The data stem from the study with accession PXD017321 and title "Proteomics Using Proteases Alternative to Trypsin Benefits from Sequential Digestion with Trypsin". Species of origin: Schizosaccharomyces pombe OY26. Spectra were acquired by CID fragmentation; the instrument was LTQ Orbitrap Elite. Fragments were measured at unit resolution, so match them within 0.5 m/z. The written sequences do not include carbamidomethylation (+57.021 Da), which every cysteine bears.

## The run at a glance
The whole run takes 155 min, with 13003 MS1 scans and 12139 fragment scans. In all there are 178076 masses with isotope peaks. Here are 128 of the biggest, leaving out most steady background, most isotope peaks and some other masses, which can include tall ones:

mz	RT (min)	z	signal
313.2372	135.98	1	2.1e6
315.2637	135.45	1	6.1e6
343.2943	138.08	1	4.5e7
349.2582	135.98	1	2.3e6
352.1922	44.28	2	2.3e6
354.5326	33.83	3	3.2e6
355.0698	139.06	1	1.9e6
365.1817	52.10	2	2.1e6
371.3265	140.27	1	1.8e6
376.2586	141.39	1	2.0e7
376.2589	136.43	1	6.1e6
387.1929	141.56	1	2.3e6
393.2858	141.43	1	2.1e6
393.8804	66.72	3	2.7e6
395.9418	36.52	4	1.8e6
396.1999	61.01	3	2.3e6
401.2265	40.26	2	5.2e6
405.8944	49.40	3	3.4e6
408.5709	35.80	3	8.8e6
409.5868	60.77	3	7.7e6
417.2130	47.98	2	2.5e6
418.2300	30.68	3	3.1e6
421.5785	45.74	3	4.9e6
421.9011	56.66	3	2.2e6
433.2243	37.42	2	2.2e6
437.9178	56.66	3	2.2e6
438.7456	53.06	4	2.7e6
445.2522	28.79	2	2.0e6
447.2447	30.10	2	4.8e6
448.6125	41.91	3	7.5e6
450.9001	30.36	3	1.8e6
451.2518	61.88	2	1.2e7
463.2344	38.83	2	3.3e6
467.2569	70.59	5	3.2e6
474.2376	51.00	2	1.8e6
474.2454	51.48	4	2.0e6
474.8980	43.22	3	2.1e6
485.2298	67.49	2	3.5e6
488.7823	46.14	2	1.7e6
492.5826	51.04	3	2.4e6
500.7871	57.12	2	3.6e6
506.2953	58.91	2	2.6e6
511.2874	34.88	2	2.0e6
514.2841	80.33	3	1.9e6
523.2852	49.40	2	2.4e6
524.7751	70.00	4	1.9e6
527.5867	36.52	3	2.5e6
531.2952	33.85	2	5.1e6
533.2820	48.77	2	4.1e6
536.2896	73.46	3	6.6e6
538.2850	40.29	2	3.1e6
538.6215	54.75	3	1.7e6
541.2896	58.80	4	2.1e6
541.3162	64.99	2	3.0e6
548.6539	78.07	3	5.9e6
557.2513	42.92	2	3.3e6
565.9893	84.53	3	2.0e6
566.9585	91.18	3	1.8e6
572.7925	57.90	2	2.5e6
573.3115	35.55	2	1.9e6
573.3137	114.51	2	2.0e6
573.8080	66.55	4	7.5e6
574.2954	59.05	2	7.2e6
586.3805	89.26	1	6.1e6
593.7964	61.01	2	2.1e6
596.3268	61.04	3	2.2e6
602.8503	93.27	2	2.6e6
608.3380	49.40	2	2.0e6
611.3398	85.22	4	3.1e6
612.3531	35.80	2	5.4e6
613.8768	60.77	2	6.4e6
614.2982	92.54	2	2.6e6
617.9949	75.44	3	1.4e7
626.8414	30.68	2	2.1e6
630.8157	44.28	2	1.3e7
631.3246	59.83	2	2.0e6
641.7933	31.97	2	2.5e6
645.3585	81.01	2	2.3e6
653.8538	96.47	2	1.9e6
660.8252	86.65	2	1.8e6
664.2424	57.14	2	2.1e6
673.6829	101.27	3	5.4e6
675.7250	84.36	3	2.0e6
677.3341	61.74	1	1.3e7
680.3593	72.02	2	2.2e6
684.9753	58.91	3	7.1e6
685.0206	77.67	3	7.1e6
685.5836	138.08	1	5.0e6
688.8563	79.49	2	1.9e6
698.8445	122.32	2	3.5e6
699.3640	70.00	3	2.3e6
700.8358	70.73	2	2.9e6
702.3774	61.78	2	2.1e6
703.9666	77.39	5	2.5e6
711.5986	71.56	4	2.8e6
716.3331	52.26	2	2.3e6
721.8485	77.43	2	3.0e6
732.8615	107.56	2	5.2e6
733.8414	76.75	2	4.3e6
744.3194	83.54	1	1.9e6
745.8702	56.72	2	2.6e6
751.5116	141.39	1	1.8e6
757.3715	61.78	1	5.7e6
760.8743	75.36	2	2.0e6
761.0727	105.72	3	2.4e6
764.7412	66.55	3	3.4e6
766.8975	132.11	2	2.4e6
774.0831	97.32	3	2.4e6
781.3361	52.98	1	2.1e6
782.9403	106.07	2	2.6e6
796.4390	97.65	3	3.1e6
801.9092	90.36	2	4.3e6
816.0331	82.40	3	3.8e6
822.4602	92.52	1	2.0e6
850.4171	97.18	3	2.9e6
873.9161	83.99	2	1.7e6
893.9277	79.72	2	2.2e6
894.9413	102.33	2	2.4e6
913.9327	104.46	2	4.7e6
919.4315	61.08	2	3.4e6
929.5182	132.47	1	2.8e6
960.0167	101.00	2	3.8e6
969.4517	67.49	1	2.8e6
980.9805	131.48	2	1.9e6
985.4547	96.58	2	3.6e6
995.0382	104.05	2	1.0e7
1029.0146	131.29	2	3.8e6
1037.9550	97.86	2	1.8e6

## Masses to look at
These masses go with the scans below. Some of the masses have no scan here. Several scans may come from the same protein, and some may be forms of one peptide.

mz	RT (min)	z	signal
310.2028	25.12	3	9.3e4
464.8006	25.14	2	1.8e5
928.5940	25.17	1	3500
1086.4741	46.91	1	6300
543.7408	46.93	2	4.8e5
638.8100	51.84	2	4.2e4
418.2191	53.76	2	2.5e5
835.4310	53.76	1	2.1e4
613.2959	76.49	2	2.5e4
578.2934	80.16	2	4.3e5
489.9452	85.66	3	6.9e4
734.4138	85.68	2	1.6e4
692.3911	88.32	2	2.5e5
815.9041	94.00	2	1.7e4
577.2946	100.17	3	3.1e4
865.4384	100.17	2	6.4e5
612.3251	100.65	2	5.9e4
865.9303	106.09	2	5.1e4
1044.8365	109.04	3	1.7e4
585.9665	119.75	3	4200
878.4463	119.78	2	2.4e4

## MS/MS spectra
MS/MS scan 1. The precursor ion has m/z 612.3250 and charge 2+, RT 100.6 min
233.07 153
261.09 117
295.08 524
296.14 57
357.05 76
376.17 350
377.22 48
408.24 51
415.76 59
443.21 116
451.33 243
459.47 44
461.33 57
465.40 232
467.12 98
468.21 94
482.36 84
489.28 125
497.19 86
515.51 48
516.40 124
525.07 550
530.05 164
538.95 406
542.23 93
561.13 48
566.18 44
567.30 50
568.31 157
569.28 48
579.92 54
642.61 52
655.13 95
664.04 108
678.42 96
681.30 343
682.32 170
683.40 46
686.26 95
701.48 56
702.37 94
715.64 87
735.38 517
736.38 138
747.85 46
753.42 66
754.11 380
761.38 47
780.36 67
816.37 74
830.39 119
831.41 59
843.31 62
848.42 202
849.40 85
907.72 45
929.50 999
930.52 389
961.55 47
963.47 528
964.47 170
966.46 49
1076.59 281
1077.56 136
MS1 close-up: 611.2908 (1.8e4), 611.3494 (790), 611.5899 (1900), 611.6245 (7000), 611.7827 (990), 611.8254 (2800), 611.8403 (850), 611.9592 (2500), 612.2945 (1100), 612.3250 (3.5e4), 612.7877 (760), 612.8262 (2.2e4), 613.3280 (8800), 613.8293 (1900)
Likeliest peptide: LFDLGRQVFE [confident]
Protein: Thiamine-repressible acid phosphatase pho4 (pho4, Q01682)
Ion assignments:
233.07  a2
261.09  b2
295.08  y2
376.17  b3
377.22  b3 M+1
461.33  a4
465.40  b8^2
482.36  y8^2
489.28  b4
538.95  b9^2
678.42  y5
702.37  b6
735.38  y6
736.38  y6 M+1
830.39  b7
848.42  y7
849.40  y7 M+1
929.50  b8
930.52  b8 M+1
963.47  y8
964.47  y8 M+1
1076.59  b9
1077.56  b9 M+1

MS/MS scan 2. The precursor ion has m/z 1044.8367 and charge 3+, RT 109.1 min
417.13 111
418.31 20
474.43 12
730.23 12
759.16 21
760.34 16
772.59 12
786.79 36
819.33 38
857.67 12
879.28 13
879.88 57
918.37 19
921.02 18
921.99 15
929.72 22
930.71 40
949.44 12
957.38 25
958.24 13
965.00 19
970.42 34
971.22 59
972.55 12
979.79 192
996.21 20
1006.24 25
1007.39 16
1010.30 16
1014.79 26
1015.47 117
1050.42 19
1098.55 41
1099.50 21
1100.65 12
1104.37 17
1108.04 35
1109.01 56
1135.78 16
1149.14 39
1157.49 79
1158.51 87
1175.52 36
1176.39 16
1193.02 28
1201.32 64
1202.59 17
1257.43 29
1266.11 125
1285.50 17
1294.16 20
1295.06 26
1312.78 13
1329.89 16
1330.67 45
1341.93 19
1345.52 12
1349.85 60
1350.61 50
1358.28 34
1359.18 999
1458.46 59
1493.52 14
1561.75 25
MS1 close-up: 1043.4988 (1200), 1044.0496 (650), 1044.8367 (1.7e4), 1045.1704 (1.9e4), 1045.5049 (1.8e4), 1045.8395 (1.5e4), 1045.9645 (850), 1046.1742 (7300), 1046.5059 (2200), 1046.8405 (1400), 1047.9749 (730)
Likeliest peptide: MKLTPNVGSDRSWVWTVAADVSEGEPTAE [confident]
Protein: Ran-specific GTPase-activating protein 1 (sbp1, Q09717)
Ion assignments:
417.13  y4
418.31  y4 M+1
819.33  y8
979.79  b17^2
1006.24  b18-H2O^2
1108.04  b20^2
1158.51  y12-NH3
1175.52  y12
1176.39  y12 M+1
1201.32  b22^2
1266.11  b23^2
1294.16  b24^2
1349.85  b25-H2O^2
1561.75  y15

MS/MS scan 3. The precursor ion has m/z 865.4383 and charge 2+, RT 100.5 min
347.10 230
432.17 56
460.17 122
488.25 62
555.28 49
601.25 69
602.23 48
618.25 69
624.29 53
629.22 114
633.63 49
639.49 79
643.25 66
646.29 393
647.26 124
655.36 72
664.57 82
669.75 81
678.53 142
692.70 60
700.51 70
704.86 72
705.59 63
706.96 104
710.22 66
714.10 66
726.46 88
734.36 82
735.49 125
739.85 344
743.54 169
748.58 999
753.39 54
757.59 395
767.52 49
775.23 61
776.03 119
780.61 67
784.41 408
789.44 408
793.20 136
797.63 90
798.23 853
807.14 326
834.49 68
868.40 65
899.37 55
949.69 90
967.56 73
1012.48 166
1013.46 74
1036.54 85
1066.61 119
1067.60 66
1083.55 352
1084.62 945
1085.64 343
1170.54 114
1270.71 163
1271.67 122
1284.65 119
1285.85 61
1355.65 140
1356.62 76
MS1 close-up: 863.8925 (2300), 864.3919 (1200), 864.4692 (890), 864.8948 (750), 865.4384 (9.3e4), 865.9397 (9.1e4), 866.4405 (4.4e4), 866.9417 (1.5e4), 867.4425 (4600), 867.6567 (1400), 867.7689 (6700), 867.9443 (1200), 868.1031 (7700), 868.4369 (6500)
Likeliest peptide: CADLWPRIASNAGTVV [confident]
Protein: Large ribosomal subunit protein uL14A (rpl2301, P0CT60)
Ion assignments:
347.10  b3
432.17  a4
460.17  b4
618.25  a5
629.22  b5-NH3 or y7-H2O
646.29  b5
678.53  b12^2
700.51  y8-H2O
706.96  b13^2
757.59  b14^2
807.14  b15^2
899.37  b7
1012.48  b8
1013.46  b8 M+1
1066.61  y11-H2O or b9-NH3
1083.55  b9
1084.62  y11
1085.64  y11 M+1
1170.54  b10
1270.71  y12
1271.67  y12 M+1
1284.65  b11
1355.65  b12
1356.62  b12 M+1

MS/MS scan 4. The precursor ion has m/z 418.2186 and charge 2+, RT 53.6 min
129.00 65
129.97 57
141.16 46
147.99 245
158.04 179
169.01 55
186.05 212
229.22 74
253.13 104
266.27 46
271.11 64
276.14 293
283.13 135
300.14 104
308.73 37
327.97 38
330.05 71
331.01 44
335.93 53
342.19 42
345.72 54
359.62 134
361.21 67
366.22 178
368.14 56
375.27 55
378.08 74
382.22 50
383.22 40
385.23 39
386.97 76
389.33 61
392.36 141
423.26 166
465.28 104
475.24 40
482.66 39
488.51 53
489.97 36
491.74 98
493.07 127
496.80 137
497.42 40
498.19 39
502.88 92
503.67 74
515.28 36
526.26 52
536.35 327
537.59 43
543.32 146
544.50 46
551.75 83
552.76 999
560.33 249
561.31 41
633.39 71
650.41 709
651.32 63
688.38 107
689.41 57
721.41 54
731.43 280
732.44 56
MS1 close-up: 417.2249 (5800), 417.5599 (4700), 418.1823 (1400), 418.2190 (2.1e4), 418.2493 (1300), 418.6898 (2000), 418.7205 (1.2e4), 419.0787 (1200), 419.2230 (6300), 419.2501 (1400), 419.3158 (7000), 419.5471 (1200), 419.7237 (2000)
Likeliest peptide: NANLFKE [confident]
Protein: Ran-specific GTPase-activating protein 1 (sbp1, Q09717)
Ion assignments:
147.99  y1
158.04  a2
169.01  b2-NH3
186.05  b2
276.14  y2
283.13  b3-NH3
300.14  b3
385.23  a4
423.26  y3
536.35  y4
543.32  b5-NH3
544.50  b5-NH3 M+1
560.33  b5
561.31  b5 M+1
633.39  y5-NH3
650.41  y5
651.32  y5 M+1
688.38  b6
689.41  b6 M+1
721.41  y6

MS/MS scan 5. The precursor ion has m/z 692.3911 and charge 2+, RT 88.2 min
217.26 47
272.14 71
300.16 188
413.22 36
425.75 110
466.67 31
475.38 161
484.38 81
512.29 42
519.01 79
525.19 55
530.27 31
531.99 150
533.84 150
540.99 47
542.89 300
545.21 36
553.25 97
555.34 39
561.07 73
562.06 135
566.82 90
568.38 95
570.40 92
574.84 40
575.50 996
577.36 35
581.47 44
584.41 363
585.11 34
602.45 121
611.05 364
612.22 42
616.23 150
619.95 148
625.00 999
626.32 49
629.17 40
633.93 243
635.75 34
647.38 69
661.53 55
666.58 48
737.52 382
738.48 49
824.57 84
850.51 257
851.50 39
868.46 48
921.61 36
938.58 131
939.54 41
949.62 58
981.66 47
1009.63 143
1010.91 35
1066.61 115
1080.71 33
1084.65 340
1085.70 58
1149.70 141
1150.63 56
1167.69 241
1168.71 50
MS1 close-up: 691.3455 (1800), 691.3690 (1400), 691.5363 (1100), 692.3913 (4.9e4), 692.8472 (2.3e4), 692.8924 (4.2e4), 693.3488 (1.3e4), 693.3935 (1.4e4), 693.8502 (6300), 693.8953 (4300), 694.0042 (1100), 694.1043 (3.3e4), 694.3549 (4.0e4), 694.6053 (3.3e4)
Relative to scan 3, this peptide measures about 346.09 Da lighter. The peaks in common include scan 3's y11. Shifted by that mass: scan 3's b5 to 300.16 (b2 here), b7 to 553.25 (b4 here), b8 to 666.58 (b5 here), b9 to 737.52 (b6 here), b10 to 824.57 (b7 here).
Likeliest peptide: LWPRIASNAGTVV [confident]
Protein: Large ribosomal subunit protein uL14A (rpl2301, P0CT60)
Ion assignments:
217.26  y2
272.14  a2
300.16  b2
533.84  b10^2 or y11-H2O^2
542.89  y11^2
553.25  b4
575.50  b11-H2O^2
584.41  b11^2
625.00  b12-H2O^2
633.93  b12^2
647.38  y7
666.58  b5
737.52  b6
738.48  b6 M+1
824.57  b7
921.61  b8-NH3
938.58  b8
939.54  b8 M+1
981.66  a9
1009.63  b9
1066.61  b10
1084.65  y11
1085.70  y11 M+1
1149.70  b11-H2O
1167.69  b11
1168.71  b11 M+1

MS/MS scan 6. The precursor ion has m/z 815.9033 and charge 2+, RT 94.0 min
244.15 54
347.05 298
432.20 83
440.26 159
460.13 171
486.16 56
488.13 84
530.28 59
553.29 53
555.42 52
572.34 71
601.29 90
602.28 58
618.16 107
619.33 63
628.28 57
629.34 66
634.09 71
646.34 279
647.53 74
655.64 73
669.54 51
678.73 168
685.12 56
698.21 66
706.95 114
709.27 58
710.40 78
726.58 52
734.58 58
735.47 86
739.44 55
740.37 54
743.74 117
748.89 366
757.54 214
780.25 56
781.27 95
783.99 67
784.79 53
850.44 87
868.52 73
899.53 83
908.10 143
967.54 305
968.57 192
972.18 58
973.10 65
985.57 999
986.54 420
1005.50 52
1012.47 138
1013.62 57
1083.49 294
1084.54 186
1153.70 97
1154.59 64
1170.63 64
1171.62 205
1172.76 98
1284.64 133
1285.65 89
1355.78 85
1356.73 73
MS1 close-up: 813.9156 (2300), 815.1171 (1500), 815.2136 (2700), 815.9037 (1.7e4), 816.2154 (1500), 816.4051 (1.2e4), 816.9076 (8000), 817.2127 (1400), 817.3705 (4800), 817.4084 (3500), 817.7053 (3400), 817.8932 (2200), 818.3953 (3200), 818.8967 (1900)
Relative to scan 3, this peptide measures about 99.07 Da lighter. Recurring here: that scan's b4, b5, b7, b8, b9, b10, b13^2 and b14^2. Moved by the same mass: that scan's y11 to 985.57 (y10 here), y12 to 1171.62 (y11 here).
Likeliest peptide: CADLWPRIASNAGTV [confident]
Protein: Large ribosomal subunit protein uL14A (rpl2301, P0CT60)
Ion assignments:
347.05  b3
432.20  a4
460.13  b4
530.28  y6-H2O
601.29  y7-H2O
618.16  a5
628.28  b5-H2O
646.34  b5
647.53  b5 M+1
706.95  b13^2
757.54  b14^2
899.53  b7
967.54  y10-H2O
968.57  y10-H2O M+1
985.57  y10
986.54  y10 M+1
1012.47  b8
1013.62  b8 M+1
1083.49  b9
1084.54  b9 M+1
1170.63  b10
1171.62  y11
1172.76  y11 M+1
1284.64  y12
1285.65  y12 M+1

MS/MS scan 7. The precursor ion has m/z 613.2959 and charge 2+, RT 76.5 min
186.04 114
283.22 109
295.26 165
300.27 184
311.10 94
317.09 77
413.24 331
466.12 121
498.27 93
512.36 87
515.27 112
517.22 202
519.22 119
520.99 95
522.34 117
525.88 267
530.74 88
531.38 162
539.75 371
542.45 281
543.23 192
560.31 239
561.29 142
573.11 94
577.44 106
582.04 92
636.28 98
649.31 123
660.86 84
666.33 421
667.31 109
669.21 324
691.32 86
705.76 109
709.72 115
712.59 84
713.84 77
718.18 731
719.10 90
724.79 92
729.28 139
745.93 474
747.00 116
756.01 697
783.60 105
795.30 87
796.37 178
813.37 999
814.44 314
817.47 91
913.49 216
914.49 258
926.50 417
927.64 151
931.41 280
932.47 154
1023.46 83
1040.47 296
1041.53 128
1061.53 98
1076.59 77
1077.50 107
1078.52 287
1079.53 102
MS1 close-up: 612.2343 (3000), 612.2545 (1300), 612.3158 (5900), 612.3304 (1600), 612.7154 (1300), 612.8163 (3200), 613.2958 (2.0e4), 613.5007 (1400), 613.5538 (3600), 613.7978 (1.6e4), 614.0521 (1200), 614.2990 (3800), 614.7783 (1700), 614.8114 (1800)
Against scan 4, this peptide measures about 390.15 Da heavier. Shared peaks include that scan's b2, b3 and b5. Shifted by that mass: scan 4's b6 to 1078.52 (b9 here), y2 to 666.33 (y5 here), y3 to 813.37 (y6 here), y4 to 926.50 (y7 here), y5 to 1040.47 (y8 here).
Likeliest peptide: NANLFKENFE [confident]
Protein: Ran-specific GTPase-activating protein 1 (sbp1, Q09717)
Ion assignments:
186.04  b2
283.22  b3-NH3
295.26  y2
300.27  b3
413.24  b4
520.99  y8^2
539.75  b9^2
560.31  b5
649.31  y5-NH3
666.33  y5
667.31  y5 M+1
796.37  y6-NH3
813.37  y6
814.44  y6 M+1
817.47  b7
913.49  b8-H2O
914.49  b8-NH3
926.50  y7
927.64  y7 M+1
931.41  b8
932.47  b8 M+1
1023.46  y8-NH3
1040.47  y8
1041.53  y8 M+1
1061.53  b9-NH3
1078.52  b9
1079.53  b9 M+1

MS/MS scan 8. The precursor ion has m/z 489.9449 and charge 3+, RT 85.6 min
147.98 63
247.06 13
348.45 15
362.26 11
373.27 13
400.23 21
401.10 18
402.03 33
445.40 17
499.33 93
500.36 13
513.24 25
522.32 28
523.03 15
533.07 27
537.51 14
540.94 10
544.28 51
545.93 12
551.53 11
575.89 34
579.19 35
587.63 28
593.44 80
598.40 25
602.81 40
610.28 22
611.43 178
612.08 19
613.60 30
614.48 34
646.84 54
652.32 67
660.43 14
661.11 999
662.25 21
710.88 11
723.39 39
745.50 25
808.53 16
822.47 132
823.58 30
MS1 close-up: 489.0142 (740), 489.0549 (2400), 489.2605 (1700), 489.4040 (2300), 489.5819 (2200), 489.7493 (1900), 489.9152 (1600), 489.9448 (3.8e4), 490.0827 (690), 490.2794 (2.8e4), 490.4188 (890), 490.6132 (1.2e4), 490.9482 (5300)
Likeliest peptide: VHFEPIVKLSAVE [confident]
Protein: Ran-specific GTPase-activating protein 1 (sbp1, Q09717)
Ion assignments:
147.98  y1
513.24  b4
575.89  b10^2
610.28  b5
611.43  b11^2
661.11  b12^2
723.39  b6
745.50  y7
822.47  b7
823.58  b7 M+1

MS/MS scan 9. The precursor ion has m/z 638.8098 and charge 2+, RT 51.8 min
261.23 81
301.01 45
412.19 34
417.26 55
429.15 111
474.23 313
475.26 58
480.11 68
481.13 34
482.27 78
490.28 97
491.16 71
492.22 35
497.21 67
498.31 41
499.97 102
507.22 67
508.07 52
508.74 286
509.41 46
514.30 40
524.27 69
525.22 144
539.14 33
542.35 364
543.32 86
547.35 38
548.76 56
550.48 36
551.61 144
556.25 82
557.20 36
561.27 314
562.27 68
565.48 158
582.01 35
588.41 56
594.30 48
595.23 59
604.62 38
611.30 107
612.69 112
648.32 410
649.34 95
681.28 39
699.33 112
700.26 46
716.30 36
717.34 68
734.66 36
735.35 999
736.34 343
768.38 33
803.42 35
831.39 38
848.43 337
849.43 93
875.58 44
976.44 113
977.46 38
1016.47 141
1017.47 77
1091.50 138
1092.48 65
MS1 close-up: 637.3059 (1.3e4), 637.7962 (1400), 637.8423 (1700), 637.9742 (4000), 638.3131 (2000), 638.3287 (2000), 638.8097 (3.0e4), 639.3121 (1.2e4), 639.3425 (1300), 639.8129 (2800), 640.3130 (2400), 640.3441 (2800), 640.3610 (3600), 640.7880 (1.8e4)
Likeliest peptide: NADQLSSSGRIE [confident]
Protein: Thiamine-repressible acid phosphatase pho4 (pho4, Q01682)
Ion assignments:
261.23  y2
301.01  b3
412.19  b4-NH3
417.26  y3
429.15  b4
474.23  y4
475.26  y4 M+1
508.74  b10^2
514.30  a5
524.27  b5-H2O
525.22  b5-NH3
542.35  b5
561.27  y5
562.27  y5 M+1
565.48  b11^2
611.30  b6-H2O
648.32  y6
649.34  y6 M+1
699.33  b7-NH3
700.26  b7-NH3 M+1
716.30  b7
717.34  y7-H2O
735.35  y7
736.34  y7 M+1
803.42  b8
831.39  y8-NH3
848.43  y8
849.43  y8 M+1
976.44  y9
977.46  y9 M+1
1016.47  b10
1017.47  b10 M+1
1091.50  y10
1092.48  y10 M+1

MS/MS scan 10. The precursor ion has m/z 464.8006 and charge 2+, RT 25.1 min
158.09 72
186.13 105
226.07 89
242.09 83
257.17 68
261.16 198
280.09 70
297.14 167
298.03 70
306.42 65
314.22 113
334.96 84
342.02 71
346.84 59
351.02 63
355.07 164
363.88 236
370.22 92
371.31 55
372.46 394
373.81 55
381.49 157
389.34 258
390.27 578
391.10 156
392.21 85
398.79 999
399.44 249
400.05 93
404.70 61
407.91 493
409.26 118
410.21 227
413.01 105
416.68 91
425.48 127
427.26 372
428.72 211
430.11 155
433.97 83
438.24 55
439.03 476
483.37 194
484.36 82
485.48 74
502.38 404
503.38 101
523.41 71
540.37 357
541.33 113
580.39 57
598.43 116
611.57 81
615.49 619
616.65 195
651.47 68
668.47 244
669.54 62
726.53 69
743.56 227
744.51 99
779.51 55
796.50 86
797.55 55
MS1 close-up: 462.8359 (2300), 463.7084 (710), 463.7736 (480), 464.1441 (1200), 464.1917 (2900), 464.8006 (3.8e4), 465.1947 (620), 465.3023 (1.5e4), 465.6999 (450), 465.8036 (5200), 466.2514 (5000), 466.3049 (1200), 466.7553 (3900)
Likeliest peptide: NAKILKKN [confident]
Protein: Ran-specific GTPase-activating protein 1 (sbp1, Q09717)
Ion assignments:
158.09  a2
186.13  b2
261.16  y2
297.14  b3-NH3
314.22  b3
372.46  y6^2
389.34  y3
398.79  b7^2
407.91  y7^2
409.26  b4-H2O
410.21  b4-NH3
427.26  b4
502.38  y4
503.38  y4 M+1
523.41  b5-NH3
540.37  b5
541.33  b5 M+1
598.43  y5-NH3
615.49  y5
616.65  y5 M+1
651.47  b6-NH3
668.47  b6
669.54  b6 M+1
726.53  y6-NH3
743.56  y6
744.51  y6 M+1
779.51  b7-NH3
796.50  b7

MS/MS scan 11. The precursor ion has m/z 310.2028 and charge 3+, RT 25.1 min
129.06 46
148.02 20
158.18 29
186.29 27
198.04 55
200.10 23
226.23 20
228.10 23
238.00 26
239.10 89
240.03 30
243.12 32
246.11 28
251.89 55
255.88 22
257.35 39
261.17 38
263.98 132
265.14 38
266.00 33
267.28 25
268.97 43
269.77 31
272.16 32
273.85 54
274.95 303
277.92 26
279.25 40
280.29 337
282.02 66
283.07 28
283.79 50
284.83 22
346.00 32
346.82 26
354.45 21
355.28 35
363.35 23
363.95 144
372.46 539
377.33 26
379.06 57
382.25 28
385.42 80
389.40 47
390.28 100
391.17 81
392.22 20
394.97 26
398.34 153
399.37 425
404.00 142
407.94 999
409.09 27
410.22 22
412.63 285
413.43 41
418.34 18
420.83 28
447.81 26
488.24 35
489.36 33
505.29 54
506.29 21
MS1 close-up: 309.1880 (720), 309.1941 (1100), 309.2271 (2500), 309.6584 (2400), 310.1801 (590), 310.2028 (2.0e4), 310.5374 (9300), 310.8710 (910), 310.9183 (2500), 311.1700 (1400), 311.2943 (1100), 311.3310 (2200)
Same neutral mass as scan 10, at another charge and at about the same time. Recurring here: that scan's y2, y6^2 and y7^2.
Likeliest peptide: NAKILKKN [confident]
Protein: Ran-specific GTPase-activating protein 1 (sbp1, Q09717)
Ion assignments:
261.17  y2
372.46  y6^2
407.94  y7^2

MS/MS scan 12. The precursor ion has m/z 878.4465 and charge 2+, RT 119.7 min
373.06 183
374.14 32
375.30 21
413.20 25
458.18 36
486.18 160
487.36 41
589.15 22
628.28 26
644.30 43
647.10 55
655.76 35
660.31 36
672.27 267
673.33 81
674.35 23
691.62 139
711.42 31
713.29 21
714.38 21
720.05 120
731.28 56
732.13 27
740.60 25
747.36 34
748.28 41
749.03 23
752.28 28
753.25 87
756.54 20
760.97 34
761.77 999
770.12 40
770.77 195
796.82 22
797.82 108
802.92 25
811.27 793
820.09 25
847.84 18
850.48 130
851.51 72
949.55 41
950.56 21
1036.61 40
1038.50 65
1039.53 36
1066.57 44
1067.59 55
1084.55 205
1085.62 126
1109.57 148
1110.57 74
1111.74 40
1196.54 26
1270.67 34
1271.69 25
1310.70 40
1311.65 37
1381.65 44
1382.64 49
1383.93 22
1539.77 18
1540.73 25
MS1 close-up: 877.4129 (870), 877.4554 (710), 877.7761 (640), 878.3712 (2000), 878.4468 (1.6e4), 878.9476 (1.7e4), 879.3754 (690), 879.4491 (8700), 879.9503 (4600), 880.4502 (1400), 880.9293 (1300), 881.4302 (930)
Relative to scan 3, the neutral mass is about 26.02 Da heavier. The peaks in common include scan 3's y11 and y12. Shifted by that mass: that scan's b3 to 373.06, b4 to 486.18, b5 to 672.27, b8 to 1038.50, b9 to 1109.57.
Likeliest peptide: (+26.02)-CADLWPRIASNAGTVV [fairly confident]
Protein: Large ribosomal subunit protein uL14A (rpl2301, P0CT60)
Ion assignments:
373.06  b3
374.14  b3 M+1
458.18  a4
486.18  b4
487.36  b4 M+1
644.30  a5
672.27  b5
673.33  b5 M+1
720.05  b13^2
1038.50  b8
1039.53  b8 M+1
1066.57  y11-H2O
1067.59  y11-NH3
1084.55  y11
1085.62  y11 M+1
1109.57  b9
1110.57  b9 M+1
1196.54  b10
1270.67  y12
1271.69  y12 M+1
1310.70  b11
1311.65  b11 M+1
1381.65  b12
1539.77  b14

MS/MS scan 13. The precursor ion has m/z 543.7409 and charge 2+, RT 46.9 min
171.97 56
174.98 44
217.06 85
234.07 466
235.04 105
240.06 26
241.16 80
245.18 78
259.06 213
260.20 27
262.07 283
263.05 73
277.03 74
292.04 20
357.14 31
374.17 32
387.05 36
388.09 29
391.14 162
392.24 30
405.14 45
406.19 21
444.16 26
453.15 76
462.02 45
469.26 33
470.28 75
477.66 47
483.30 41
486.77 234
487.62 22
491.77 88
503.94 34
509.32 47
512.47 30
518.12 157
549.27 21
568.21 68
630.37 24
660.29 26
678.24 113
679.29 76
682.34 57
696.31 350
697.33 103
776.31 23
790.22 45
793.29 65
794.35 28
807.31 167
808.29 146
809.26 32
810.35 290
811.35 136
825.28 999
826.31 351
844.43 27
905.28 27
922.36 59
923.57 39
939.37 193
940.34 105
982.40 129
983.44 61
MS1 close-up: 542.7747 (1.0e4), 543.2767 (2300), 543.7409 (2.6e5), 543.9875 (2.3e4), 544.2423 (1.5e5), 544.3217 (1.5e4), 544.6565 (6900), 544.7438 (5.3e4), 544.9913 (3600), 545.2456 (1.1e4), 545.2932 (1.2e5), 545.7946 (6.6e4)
Likeliest peptide: NFEKYQEE [confident]
Protein: Ran-specific GTPase-activating protein 1 (sbp1, Q09717)
Ion assignments:
234.07  a2
245.18  b2-NH3
259.06  y2-H2O
262.07  b2
277.03  y2
374.17  b3-NH3
387.05  y3-H2O
391.14  b3
392.24  b3 M+1
405.14  y3
486.77  y7^2
568.21  y4
678.24  y5-H2O
682.34  b5
696.31  y5
697.33  y5 M+1
793.29  b6-NH3
794.35  b6-NH3 M+1
807.31  y6-H2O
810.35  b6
811.35  b6 M+1
825.28  y6
826.31  y6 M+1
922.36  b7-NH3
939.37  b7
940.34  b7 M+1

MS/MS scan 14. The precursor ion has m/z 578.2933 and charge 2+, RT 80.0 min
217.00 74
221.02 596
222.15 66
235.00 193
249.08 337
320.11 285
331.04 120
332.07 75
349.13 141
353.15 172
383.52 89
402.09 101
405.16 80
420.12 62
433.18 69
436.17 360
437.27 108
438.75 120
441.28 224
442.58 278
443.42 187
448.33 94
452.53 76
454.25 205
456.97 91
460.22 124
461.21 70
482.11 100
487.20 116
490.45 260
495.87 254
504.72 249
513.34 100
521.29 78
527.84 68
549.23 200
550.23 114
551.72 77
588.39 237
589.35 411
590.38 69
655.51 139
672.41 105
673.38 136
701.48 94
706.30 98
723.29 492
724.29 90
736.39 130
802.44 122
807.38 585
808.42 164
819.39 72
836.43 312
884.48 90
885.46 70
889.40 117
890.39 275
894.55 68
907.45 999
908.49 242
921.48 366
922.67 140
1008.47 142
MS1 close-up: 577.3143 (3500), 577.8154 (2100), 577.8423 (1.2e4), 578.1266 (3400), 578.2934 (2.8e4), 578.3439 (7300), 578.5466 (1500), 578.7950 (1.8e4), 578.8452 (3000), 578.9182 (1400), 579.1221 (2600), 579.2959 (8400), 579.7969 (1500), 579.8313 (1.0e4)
Likeliest peptide: TFAIRFANSE [confident]
Protein: Ran-specific GTPase-activating protein 1 (sbp1, Q09717)
Ion assignments:
217.00  y2-H2O
221.02  a2
235.00  y2
249.08  b2
320.11  b3
331.04  y3-H2O
349.13  y3
402.09  y4-H2O
405.16  a4
420.12  y4
433.18  b4
454.25  y8^2
527.84  y9^2
549.23  y5-H2O
589.35  b5
590.38  b5 M+1
706.30  y6-NH3
723.29  y6
724.29  y6 M+1
736.39  b6
807.38  b7
808.42  b7 M+1
819.39  y7-NH3
836.43  y7
889.40  y8-H2O
890.39  y8-NH3
907.45  y8
908.49  y8 M+1
921.48  b8
922.67  b8 M+1
1008.47  b9

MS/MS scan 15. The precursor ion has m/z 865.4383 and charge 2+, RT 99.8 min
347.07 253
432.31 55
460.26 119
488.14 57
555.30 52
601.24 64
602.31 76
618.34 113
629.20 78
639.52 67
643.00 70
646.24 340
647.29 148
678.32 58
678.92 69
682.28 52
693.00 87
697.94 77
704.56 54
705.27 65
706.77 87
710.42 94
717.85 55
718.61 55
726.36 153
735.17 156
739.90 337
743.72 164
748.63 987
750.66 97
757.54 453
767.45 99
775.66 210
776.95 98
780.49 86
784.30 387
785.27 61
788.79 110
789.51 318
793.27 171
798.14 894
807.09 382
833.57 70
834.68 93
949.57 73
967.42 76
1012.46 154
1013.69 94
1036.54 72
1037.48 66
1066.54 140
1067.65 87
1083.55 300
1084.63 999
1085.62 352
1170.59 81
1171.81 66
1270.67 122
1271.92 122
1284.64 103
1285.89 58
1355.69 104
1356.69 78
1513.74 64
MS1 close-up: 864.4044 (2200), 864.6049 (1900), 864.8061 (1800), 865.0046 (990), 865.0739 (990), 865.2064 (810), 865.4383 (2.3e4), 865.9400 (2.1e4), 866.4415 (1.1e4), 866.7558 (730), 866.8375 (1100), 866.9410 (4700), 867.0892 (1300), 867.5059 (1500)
Same precursor as scan 3. Shared peaks include that scan's b11, b12, b12^2, b13^2, b14^2, b15^2, y11 and y12.
Likeliest peptide: CADLWPRIASNAGTVV [confident]
Protein: Large ribosomal subunit protein uL14A (rpl2301, P0CT60)
Ion assignments:
347.07  b3
432.31  a4
460.26  b4
618.34  a5
646.24  b5
647.29  y7
678.32  b12^2
706.77  b13^2
757.54  b14^2
807.09  b15^2
1012.46  b8
1066.54  b9-NH3 or y11-H2O
1083.55  b9
1084.63  y11
1085.62  y11 M+1
1170.59  b10
1270.67  y12
1284.64  b11
1355.69  b12
1356.69  b12 M+1
1513.74  b14

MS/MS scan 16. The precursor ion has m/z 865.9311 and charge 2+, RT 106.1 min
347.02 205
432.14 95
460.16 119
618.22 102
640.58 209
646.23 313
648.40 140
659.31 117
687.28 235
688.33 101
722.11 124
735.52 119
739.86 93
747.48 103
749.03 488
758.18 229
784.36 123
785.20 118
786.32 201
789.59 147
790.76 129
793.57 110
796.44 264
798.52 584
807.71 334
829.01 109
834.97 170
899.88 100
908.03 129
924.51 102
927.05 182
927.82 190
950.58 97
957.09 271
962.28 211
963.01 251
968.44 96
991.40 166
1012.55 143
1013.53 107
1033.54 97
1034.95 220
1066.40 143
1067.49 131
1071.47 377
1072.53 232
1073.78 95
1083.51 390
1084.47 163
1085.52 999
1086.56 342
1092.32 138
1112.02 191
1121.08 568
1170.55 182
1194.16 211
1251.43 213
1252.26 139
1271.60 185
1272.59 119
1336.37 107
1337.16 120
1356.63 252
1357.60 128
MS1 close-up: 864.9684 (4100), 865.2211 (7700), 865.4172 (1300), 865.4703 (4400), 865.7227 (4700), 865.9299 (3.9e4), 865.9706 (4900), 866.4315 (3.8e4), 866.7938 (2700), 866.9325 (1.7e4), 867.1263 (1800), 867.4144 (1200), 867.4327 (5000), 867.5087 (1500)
Against scan 3, this peptide measures about 0.99 Da heavier. The peaks in common include that scan's b3, b4, b5, b8, b9 and b10.
Likeliest peptide: CADLWPRIASN(+0.98)AGTVV [fairly confident]
Protein: Large ribosomal subunit protein uL14A (rpl2301, P0CT60)
Ion assignments:
347.02  b3
432.14  a4
460.16  b4
618.22  a5
646.23  b5
648.40  y7
807.71  b15^2
1012.55  b8
1013.53  b8 M+1
1066.40  b9-NH3
1083.51  b9
1084.47  b9 M+1
1085.52  y11
1086.56  y11 M+1
1170.55  b10
1271.60  y12
1272.59  y12 M+1
1356.63  b12
1357.60  b12 M+1

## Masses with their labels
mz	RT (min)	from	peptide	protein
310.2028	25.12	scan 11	NAKILKKN	sbp1
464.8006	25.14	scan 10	NAKILKKN	sbp1
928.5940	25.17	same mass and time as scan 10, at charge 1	NAKILKKN	sbp1
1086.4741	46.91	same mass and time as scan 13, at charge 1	NFEKYQEE	sbp1
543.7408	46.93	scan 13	NFEKYQEE	sbp1
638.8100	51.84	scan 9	NADQLSSSGRIE	pho4
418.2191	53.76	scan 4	NANLFKE	sbp1
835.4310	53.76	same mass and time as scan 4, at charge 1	NANLFKE	sbp1
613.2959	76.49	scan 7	NANLFKENFE	sbp1
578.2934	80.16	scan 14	TFAIRFANSE	sbp1
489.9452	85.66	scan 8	VHFEPIVKLSAVE	sbp1
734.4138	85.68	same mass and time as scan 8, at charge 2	VHFEPIVKLSAVE	sbp1
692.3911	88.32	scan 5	LWPRIASNAGTVV	rpl2301
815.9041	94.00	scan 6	CADLWPRIASNAGTV	rpl2301
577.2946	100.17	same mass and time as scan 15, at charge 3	CADLWPRIASNAGTVV	rpl2301
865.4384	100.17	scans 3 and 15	CADLWPRIASNAGTVV	rpl2301
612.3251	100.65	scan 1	LFDLGRQVFE	pho4
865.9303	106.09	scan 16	CADLWPRIASN(+0.98)AGTVV	rpl2301
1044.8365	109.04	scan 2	MKLTPNVGSDRSWVWTVAADVSEGEPTAE	sbp1
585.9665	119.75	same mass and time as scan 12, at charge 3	(+26.02)-CADLWPRIASNAGTVV	rpl2301
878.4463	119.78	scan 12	(+26.02)-CADLWPRIASNAGTVV	rpl2301

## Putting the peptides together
- Scans 1 and 9: 2 peptides of Thiamine-repressible acid phosphatase pho4 (pho4, Q01682). These scans cover residues 126-147 of its 463 residues.
- Scans 2, 4, 7, 8, 10, 11, 13 and 14: 7 peptides of Ran-specific GTPase-activating protein 1 (sbp1, Q09717). These scans cover residues 73-85 and 154-215 of its 215 residues.
- Scans 3, 5, 6, 12, 15 and 16: 3 peptides of Large ribosomal subunit protein uL14A (rpl2301, P0CT60). These scans cover residues 124-139 of its 139 residues.